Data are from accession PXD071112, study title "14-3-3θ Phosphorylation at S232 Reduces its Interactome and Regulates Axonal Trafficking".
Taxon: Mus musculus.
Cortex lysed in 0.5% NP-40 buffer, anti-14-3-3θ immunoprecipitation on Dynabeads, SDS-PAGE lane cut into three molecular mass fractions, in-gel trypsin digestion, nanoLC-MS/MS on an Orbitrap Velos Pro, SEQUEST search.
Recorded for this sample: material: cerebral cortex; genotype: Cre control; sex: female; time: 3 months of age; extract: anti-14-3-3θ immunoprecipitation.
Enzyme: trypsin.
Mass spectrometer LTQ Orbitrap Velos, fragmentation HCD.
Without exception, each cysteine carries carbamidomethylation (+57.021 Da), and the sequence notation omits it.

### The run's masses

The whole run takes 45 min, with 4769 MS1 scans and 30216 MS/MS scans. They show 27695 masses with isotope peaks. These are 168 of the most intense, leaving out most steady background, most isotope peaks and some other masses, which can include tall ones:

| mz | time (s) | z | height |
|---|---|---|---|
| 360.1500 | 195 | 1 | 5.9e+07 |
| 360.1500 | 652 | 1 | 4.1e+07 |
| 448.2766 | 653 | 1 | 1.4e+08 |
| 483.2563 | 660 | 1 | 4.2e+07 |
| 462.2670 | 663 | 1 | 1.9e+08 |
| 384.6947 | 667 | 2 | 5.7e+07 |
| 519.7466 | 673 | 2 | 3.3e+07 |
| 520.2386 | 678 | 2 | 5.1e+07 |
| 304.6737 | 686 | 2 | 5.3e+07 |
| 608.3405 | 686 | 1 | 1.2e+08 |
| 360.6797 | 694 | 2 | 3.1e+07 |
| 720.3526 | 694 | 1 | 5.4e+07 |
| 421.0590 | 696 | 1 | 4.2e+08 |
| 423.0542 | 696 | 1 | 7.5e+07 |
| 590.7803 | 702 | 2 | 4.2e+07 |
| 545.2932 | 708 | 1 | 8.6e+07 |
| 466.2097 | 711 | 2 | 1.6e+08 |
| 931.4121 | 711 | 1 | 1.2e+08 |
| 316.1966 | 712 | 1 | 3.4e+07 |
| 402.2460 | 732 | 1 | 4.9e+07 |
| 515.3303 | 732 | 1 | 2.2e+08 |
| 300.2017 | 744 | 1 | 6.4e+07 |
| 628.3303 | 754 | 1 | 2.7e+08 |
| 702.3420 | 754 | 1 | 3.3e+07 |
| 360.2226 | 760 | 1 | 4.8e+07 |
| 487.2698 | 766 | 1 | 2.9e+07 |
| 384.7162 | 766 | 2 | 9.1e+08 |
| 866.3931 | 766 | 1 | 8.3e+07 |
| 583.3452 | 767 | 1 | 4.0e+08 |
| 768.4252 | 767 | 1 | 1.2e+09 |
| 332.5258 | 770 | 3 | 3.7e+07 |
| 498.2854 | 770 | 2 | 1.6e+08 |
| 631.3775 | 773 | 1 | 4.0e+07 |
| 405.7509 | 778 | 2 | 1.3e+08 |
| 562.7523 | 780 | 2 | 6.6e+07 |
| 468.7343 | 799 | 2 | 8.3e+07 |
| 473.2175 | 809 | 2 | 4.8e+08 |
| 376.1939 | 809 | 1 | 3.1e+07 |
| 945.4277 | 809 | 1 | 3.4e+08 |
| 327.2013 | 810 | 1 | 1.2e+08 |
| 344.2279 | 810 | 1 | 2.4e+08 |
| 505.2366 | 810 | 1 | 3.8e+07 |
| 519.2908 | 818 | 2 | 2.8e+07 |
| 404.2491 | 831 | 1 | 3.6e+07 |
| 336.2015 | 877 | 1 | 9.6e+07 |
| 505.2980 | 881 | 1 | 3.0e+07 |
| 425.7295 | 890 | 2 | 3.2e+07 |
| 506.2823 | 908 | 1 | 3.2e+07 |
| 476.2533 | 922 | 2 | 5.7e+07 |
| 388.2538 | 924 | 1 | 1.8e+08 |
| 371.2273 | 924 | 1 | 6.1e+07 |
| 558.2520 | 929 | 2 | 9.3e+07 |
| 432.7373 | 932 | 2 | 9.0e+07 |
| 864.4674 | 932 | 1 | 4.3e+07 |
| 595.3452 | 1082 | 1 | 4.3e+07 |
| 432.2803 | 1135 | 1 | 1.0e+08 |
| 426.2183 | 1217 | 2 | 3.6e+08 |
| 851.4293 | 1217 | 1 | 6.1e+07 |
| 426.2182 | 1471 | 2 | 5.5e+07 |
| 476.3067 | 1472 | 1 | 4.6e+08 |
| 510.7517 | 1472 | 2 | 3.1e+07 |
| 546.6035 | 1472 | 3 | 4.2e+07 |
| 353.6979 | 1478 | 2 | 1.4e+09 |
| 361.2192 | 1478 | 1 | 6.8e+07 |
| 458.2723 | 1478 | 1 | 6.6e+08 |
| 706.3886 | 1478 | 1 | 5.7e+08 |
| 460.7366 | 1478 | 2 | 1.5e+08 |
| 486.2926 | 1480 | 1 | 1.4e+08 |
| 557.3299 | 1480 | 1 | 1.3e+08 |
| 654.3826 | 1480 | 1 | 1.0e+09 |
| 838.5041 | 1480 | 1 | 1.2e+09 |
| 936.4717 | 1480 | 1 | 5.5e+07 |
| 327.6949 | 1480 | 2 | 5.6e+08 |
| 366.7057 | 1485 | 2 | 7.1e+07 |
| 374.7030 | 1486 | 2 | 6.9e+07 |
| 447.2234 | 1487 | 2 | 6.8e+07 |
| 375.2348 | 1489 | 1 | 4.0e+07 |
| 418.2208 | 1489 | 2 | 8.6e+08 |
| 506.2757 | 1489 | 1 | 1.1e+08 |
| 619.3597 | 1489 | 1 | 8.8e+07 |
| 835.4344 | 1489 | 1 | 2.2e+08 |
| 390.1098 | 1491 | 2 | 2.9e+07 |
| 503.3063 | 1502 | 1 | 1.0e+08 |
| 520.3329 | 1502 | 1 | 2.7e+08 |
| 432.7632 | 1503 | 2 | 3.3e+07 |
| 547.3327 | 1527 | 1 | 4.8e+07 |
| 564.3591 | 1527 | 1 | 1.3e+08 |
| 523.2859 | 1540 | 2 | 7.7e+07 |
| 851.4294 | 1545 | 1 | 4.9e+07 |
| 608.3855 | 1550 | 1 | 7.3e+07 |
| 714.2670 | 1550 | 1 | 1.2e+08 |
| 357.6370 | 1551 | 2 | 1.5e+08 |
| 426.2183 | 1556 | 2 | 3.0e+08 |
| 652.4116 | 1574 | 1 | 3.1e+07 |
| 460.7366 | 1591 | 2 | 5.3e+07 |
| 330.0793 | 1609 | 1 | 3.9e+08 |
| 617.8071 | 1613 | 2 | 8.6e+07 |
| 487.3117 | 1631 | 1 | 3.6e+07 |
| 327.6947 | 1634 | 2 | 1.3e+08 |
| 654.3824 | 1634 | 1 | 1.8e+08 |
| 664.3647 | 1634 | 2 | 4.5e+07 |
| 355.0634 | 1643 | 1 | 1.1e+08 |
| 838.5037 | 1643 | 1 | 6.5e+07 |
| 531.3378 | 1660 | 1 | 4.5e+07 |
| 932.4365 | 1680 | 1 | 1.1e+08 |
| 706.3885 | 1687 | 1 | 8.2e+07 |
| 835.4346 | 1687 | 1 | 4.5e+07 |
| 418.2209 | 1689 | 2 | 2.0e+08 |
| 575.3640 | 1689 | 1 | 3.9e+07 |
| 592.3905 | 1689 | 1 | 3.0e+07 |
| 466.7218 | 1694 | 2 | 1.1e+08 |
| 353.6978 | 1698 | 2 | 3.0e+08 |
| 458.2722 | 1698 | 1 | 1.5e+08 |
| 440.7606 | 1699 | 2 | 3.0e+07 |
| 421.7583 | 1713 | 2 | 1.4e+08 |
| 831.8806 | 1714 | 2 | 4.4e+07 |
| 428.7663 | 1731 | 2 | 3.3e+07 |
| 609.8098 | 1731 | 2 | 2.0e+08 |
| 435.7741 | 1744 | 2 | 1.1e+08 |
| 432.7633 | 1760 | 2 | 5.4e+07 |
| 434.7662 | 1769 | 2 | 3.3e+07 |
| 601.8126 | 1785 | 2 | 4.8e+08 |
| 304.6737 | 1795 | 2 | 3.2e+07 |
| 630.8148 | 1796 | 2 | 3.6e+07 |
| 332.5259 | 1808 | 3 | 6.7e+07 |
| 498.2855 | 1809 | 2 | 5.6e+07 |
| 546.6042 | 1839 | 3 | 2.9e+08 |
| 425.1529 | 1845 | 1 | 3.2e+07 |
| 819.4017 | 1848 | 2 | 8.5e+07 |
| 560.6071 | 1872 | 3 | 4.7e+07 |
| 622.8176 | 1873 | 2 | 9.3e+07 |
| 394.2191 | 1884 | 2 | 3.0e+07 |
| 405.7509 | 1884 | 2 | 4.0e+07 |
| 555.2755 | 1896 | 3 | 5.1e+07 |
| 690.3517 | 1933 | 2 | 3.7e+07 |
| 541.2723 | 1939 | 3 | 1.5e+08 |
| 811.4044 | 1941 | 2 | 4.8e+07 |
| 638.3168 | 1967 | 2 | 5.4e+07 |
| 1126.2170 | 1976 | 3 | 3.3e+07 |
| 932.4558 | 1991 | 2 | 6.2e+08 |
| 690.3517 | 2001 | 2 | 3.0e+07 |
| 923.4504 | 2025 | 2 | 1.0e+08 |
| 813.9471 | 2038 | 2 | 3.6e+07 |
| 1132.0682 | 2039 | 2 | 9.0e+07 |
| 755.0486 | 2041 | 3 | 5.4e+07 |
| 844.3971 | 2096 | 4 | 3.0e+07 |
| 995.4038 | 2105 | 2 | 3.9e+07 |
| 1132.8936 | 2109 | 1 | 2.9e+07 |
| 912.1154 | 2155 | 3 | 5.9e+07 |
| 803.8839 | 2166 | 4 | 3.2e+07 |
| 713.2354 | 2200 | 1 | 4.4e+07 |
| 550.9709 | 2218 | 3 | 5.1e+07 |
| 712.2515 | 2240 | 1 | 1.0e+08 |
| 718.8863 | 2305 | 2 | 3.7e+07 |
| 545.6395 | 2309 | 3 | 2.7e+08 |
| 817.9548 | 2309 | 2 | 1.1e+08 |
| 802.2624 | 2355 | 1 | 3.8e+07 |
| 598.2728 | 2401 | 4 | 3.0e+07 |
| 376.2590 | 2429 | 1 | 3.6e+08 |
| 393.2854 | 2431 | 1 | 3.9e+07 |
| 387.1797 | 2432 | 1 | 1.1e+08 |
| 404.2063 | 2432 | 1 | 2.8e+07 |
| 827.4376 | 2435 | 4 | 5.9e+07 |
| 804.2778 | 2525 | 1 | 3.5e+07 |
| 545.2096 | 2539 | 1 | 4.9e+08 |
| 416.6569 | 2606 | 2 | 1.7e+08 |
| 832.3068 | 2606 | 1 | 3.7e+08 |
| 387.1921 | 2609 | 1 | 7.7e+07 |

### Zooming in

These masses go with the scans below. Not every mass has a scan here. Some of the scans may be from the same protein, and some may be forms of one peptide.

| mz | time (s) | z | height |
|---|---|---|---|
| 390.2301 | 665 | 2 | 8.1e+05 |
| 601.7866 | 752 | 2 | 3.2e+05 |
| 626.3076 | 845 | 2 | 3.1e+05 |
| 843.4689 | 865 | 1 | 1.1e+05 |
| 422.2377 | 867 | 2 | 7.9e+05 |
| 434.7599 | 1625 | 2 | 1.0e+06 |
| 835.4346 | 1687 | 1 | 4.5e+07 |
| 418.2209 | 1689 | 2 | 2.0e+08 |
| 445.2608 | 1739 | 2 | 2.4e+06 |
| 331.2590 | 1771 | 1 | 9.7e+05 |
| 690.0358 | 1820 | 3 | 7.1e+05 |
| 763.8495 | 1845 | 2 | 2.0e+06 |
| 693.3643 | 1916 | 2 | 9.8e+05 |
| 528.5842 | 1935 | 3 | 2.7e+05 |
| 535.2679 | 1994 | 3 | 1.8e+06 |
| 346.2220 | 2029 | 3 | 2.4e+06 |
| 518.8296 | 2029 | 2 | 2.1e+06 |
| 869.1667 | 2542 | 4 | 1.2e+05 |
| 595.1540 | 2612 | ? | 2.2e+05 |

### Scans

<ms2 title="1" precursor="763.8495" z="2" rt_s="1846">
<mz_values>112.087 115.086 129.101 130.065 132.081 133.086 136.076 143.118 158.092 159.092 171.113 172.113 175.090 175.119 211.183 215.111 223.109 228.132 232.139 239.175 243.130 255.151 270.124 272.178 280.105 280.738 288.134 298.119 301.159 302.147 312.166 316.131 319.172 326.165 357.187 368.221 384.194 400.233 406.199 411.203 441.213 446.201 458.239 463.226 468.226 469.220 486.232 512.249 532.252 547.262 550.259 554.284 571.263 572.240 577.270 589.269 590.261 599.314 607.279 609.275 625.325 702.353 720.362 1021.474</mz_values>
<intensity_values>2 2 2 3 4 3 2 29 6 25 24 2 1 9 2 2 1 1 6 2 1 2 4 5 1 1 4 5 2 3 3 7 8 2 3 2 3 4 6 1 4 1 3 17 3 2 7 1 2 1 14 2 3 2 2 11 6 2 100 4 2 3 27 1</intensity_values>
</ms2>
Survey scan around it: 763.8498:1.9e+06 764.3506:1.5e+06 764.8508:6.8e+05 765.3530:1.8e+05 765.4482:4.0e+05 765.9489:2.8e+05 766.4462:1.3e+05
Sequence: EN(deam)GVFEEISNSSGR at M+1 (prob. 0.50); else ENGVFEEISNSSGR at M+2 (prob. 0.40)
Interpreted peaks (top candidate): Imm-R-NH3 (112.087); y1-NH3 (158.092); y1 (175.119); y2-NH3 (215.111); y2 (232.139); y3-H2O (301.159); y3-NH3 (302.147); y3 (319.172); y4 (406.199); y6-H2O (589.269); y6-NH3 (590.261); y6 (607.279); y7-H2O (702.353); y7 (720.362)

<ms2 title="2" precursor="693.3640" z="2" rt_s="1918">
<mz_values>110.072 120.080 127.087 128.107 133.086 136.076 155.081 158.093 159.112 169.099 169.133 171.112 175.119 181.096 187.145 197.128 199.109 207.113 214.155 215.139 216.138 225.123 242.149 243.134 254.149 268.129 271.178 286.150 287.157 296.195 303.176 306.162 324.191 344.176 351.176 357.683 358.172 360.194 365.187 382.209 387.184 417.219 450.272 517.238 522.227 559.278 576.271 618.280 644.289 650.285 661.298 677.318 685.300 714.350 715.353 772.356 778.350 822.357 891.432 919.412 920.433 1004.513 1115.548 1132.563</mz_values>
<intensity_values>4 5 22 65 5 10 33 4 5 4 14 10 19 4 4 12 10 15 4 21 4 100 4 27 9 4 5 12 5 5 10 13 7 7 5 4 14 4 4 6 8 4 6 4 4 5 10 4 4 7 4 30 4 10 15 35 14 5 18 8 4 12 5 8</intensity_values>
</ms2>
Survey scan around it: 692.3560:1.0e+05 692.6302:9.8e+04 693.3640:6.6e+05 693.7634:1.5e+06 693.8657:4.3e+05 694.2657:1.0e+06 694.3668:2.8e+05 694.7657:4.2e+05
Sequence: GPVQLIQQSEMR (prob. 0.99)
Interpreted peaks: a2 (127.087); b2 (155.081); y1-NH3 (158.093); y1 (175.119); b3 (254.149); y2 (306.162); b4-NH3 (365.187); b4 (382.209); y4 (522.227); y5 (650.285); y6 (778.350); y7 (891.432); y8 (1004.513); y9-NH3 (1115.548); y9 (1132.563)

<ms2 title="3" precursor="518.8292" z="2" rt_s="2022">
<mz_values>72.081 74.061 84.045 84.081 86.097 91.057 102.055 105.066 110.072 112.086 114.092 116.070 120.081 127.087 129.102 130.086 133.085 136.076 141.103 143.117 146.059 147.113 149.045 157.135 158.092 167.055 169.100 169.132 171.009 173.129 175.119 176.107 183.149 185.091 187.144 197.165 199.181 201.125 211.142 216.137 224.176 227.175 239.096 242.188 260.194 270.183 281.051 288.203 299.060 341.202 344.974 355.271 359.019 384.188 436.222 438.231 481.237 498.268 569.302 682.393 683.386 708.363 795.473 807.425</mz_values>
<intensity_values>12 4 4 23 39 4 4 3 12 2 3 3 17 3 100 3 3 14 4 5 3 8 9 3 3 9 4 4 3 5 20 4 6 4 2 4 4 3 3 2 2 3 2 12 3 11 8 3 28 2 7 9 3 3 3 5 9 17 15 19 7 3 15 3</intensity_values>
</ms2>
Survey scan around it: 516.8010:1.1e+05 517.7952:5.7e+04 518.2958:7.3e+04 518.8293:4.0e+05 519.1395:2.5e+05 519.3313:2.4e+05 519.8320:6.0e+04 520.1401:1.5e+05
Sequence: IKIIAPPER (prob. 0.99)
Interpreted peaks: Imm-E-H2O (84.045); Imm-K-NH3 (84.081); Imm-L/I (86.097); Imm-E (102.055); Imm-R-NH3 (112.086); y1-NH3 (158.092); y1 (175.119); b2-H2O (224.176); b2 (242.188); b3 (355.271); y3-NH3 (384.188); y4-NH3 (481.237); y4 (498.268); y5 (569.302); y6 (682.393); y7 (795.473)

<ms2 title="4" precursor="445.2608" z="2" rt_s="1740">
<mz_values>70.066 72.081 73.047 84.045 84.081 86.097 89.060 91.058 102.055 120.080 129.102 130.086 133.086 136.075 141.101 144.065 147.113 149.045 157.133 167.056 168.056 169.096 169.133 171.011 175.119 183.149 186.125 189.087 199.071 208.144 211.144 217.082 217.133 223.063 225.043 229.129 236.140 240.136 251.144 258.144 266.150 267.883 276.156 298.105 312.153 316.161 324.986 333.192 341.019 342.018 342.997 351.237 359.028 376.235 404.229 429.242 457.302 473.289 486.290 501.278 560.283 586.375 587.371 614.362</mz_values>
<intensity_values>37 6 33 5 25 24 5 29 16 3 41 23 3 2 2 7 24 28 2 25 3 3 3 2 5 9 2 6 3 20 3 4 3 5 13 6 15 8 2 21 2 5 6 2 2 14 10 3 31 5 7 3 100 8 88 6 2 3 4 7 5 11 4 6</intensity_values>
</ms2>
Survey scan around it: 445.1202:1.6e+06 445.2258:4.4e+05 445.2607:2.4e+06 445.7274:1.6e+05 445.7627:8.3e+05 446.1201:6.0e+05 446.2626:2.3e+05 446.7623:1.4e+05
Sequence: RTGVSLEK (prob. 0.30)
Interpreted peaks: Imm-V (72.081); Imm-E-H2O (84.045); Imm-K-NH3 (84.081); Imm-L/I (86.097); Imm-E (102.055); y1-H2O (129.102); y1-NH3 (130.086); y1 (147.113); b5++ (251.144); y2-H2O (258.144); y2 (276.156); b5 (501.278); b6 (614.362)

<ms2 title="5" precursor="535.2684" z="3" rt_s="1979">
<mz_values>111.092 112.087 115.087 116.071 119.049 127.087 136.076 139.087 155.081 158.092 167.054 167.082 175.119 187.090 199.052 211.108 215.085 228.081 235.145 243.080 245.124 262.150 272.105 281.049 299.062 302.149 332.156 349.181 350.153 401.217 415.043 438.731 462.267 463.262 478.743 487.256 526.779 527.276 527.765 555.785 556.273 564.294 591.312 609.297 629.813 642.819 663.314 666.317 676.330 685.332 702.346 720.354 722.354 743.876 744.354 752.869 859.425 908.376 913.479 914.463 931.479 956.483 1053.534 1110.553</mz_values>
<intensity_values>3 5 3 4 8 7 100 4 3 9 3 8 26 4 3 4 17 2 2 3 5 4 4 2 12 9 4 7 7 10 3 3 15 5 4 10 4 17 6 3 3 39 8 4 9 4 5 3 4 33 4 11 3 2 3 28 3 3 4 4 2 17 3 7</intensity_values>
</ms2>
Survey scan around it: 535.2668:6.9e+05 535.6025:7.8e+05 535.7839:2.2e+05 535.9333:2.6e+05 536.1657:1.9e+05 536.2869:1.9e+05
Sequence: VYT(-h2o)MGPPREELSSR (prob. 0.75)
Interpreted peaks: Imm-R-NH3 (112.087); internal GP-CO (127.087); Imm-Y (136.076); internal GP (155.081); y1-NH3 (158.092); y1 (175.119); internal T(-h2o)M-CO (187.090); internal T(-h2o)M (215.085); a2 (235.145); y2 (262.150); internal T(-h2o)MG (272.105); y3-NH3 (332.156); y3 (349.181); y7++ (438.731); y4 (462.267); y8-NH3++ (478.743); y8++ (487.256); y9-H2O++ (526.779); y9-NH3++ (527.276); y10-NH3++ (555.785); y10++ (564.294); y5 (591.312); internal PPREE (609.297); y11++ (629.813); b12-NH3++ (663.314); y6-H2O (702.346); y6 (720.354); y13-NH3++ (744.354); y13++ (752.869); y7-NH3 (859.425); y8-NH3 (956.483); y9-NH3 (1053.534); y10-NH3 (1110.553)

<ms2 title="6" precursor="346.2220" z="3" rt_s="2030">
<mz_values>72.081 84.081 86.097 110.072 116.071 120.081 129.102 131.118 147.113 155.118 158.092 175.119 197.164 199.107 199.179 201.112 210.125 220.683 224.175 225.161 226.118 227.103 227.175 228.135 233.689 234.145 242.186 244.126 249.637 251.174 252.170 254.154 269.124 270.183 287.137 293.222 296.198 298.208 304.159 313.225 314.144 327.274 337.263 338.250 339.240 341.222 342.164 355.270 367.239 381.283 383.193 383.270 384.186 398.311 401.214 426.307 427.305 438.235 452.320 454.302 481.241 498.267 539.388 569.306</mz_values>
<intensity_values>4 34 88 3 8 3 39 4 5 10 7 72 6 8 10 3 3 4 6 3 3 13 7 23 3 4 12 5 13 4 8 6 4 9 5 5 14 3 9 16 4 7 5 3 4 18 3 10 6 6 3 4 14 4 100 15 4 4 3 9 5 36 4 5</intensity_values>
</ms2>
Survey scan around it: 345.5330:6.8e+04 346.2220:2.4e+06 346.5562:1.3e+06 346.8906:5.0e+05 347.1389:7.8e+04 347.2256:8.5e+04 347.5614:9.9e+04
Same neutral mass as scan 3, in a different charge state and at about the same time. Shared peaks include scan 3's b2, b3, y1, y4 and y5.
Sequence: IKIIAPPER (prob. 0.95)
Interpreted peaks: Imm-K-NH3 (84.081); Imm-L/I (86.097); y1-NH3 (158.092); y1 (175.119); internal PE-CO (199.107); internal II-CO (199.179); y3++ (201.112); b2-H2O (224.175); b2-NH3 (225.161); internal PE (227.103); internal II (227.175); y6+++ (228.135); b2 (242.186); y4++ (249.637); y2-NH3 (287.137); y2 (304.159); a3 (327.274); b3-H2O (337.263); b3 (355.270); y3-NH3 (384.186); y3 (401.214); internal KIIA (426.307); y4-NH3 (481.241); y4 (498.267); b5 (539.388); y5 (569.306)

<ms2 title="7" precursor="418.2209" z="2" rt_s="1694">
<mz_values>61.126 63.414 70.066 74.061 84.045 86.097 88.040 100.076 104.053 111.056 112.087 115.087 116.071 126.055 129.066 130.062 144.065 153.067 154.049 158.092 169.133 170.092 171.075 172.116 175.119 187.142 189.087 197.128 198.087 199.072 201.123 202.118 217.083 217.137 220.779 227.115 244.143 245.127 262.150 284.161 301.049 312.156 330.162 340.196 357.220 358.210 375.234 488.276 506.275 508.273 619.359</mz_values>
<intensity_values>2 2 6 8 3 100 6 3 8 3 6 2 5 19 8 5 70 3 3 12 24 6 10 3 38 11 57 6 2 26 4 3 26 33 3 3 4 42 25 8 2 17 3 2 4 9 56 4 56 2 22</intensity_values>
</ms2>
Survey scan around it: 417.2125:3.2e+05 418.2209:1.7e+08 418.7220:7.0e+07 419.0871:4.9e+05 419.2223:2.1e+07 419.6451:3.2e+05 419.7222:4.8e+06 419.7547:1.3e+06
Sequence: DTLMISR (prob. 0.98)
Interpreted peaks: Imm-T (74.061); Imm-L/I (86.097); a1 (88.040); Imm-M (104.053); Imm-R-NH3 (112.087); y1-NH3 (158.092); y1 (175.119); a2 (189.087); b2-H2O (199.072); internal IS (201.123); b2 (217.083); y2-H2O (244.143); y2-NH3 (245.127); y2 (262.150); b3-H2O (312.156); b3 (330.162); y3-H2O (357.220); y3-NH3 (358.210); y3 (375.234); y4 (506.275); y5 (619.359)

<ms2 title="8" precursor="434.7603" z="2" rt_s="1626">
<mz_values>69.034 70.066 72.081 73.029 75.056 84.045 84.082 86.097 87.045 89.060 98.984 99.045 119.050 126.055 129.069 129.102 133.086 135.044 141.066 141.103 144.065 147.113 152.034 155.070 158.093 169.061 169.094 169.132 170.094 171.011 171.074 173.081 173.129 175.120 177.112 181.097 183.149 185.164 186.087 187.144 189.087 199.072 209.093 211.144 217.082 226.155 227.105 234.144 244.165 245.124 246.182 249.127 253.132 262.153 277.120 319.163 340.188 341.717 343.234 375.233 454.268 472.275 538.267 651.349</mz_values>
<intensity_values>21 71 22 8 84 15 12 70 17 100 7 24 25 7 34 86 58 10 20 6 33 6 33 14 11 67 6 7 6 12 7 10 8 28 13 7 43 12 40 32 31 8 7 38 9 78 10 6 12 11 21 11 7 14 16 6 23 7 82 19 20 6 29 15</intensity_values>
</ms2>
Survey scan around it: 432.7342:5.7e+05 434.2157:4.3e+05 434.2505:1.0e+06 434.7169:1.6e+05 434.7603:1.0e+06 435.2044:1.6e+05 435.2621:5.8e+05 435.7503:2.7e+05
Sequence: not identified

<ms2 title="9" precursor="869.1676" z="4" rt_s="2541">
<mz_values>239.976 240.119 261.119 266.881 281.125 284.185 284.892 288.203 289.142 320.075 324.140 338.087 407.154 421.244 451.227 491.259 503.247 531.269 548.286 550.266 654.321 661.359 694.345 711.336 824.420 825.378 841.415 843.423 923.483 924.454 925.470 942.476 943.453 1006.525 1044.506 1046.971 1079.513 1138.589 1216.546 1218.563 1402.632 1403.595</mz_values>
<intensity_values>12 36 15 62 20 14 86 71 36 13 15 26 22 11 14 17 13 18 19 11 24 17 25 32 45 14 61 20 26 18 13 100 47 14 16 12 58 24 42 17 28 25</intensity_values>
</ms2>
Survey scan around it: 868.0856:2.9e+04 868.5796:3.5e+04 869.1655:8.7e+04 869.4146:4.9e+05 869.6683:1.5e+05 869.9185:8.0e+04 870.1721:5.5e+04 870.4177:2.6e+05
Sequence: YPIE(me)HGIVTNWDDM(ox)EKIWHHTFYNELR (prob. 0.30)
Interpreted peaks: b2 (261.119); y2 (288.203); internal WH (324.140); internal YNE (407.154); internal IE(me)HG (451.227); internal PIE(me)H (491.259); y8-H2O++ (531.269); b5 (654.321); internal PIE(me)HGI (661.359); y5 (694.345); b6 (711.336); b7 (824.420); y6 (841.415); b8 (923.483); y7-H2O (924.454); y7 (942.476); b9-H2O (1006.525); y8 (1079.513); b10 (1138.589); y18-H2O++ (1216.546); y10 (1402.632)

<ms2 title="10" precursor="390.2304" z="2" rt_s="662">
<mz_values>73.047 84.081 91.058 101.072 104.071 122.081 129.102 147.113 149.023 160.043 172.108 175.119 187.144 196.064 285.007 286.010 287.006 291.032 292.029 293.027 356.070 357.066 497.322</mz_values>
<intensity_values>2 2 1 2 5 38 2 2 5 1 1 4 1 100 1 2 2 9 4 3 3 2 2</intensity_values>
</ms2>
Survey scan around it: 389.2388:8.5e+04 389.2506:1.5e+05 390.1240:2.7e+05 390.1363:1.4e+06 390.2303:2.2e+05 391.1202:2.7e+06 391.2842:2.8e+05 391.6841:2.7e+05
Sequence: (+26)-QGAPKPR (prob. 0.25)
Interpreted peaks: Imm-K-NH3 (84.081); Imm-Q (101.072); y1 (175.119); y4 (497.322)

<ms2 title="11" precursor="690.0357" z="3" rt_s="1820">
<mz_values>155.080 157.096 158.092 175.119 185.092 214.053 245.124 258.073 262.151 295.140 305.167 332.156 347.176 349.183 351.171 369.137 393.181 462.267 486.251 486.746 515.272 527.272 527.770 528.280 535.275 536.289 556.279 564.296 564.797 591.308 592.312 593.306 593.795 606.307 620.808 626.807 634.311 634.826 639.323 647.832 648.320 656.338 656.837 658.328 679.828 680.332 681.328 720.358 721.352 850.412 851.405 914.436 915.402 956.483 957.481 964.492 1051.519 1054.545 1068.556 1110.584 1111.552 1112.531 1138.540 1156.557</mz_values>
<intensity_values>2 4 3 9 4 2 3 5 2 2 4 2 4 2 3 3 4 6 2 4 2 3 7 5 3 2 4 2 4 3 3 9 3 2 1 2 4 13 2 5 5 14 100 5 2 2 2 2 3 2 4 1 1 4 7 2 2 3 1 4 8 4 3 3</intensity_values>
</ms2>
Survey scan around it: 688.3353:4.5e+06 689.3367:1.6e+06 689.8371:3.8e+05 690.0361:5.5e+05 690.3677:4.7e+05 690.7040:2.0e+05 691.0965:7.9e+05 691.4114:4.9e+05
Sequence: DGWIQNLQLLMERFFR at M+2 (prob. 0.45); else RLEEALEAAQGEARGAQLR (prob. 0.05)
Interpreted peaks (top candidate): y1-NH3 (158.092); y1 (175.119); b9-NH3 (1051.519); b9 (1068.556)

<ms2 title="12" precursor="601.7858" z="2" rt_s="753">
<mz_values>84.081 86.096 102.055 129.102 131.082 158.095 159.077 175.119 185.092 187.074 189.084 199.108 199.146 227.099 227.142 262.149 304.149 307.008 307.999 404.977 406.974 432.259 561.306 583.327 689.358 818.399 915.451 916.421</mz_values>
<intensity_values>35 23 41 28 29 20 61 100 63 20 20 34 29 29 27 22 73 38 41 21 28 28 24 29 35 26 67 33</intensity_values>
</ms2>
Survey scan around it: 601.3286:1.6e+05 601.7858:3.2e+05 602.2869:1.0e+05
Sequence: TGEPEQEAVSR (prob. 0.99)
Interpreted peaks: Imm-E (102.055); a2 (131.082); y1-NH3 (158.095); b2 (159.077); y1 (175.119); y2 (262.149); y4 (432.259); y5 (561.306); y6 (689.358); y7 (818.399); y8 (915.451)

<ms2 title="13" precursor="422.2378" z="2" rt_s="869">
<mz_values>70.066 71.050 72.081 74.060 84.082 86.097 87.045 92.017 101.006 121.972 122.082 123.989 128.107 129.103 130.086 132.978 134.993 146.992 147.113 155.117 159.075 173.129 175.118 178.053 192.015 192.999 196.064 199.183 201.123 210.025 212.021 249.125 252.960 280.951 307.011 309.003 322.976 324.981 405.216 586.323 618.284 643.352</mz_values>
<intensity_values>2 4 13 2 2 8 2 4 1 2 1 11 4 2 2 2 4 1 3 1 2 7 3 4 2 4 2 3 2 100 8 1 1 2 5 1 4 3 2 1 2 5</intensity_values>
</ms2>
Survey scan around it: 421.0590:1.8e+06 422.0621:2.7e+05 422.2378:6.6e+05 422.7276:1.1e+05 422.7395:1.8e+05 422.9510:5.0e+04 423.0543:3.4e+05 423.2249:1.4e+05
Sequence: VTGGGPLSR (prob. 0.90)
Interpreted peaks: Imm-P (70.066); Imm-V (72.081); Imm-T (74.060); Imm-L/I (86.097); a2 (173.129); y1 (175.118); b2 (201.123); y6 (586.323); y7 (643.352)

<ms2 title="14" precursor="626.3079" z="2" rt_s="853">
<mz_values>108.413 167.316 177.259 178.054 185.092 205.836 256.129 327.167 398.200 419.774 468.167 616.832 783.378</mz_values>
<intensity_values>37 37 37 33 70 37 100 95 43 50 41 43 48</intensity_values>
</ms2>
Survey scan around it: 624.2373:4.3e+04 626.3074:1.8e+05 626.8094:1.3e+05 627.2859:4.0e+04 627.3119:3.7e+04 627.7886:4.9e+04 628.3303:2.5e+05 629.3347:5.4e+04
Sequence: (ac)-AAAAAAPGGGGGEPR (prob. 0.90)
Interpreted peaks: b2 (185.092); b3 (256.129); b4 (327.167); b5 (398.200); y9 (783.378)

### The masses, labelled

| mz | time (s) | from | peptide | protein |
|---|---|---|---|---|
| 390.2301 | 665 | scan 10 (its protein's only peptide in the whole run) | (+26)-QGAPKPR (only a guess) | Xab2, if the peptide is right (rests on one peptide) |
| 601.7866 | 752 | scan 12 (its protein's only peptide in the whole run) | TGEPEQEAVSR | Dbnl (rests on one peptide) |
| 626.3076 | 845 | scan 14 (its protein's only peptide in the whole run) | (ac)-AAAAAAPGGGGGEPR | Mapk3 (rests on one peptide) |
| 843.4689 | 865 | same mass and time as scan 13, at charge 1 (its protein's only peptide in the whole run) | VTGGGPLSR | Ankrd34a (rests on one peptide) |
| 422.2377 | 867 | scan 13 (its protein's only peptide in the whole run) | VTGGGPLSR | Ankrd34a (rests on one peptide) |
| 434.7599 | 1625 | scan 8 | unlabelled | - |
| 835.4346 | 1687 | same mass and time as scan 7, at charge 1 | DTLMISR | - |
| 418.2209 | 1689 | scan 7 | DTLMISR | - |
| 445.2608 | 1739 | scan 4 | RTGVSLEK (only a guess) | - |
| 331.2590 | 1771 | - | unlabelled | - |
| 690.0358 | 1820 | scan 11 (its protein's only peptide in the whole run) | DGWIQNLQLLMERFFR at M+2 (only a guess) | Tsc2, if the peptide is right (rests on one peptide) |
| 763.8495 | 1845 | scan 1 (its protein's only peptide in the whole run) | EN(deam)GVFEEISNSSGR at M+1 (uncertain) | Nptn (rests on one peptide) |
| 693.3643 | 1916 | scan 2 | GPVQLIQQSEMR | Kctd16 |
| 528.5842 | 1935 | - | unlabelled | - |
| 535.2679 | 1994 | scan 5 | VYT(-h2o)MGPPREELSSR (uncertain) | - |
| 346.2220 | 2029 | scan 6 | IKIIAPPER | Actg1 (or a close relative) |
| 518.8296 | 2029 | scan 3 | IKIIAPPER | Actg1 (or a close relative) |
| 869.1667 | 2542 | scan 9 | YPIE(me)HGIVTNWDDM(ox)EKIWHHTFYNELR (only a guess) | Actg1 (or a close relative), if the peptide is right |
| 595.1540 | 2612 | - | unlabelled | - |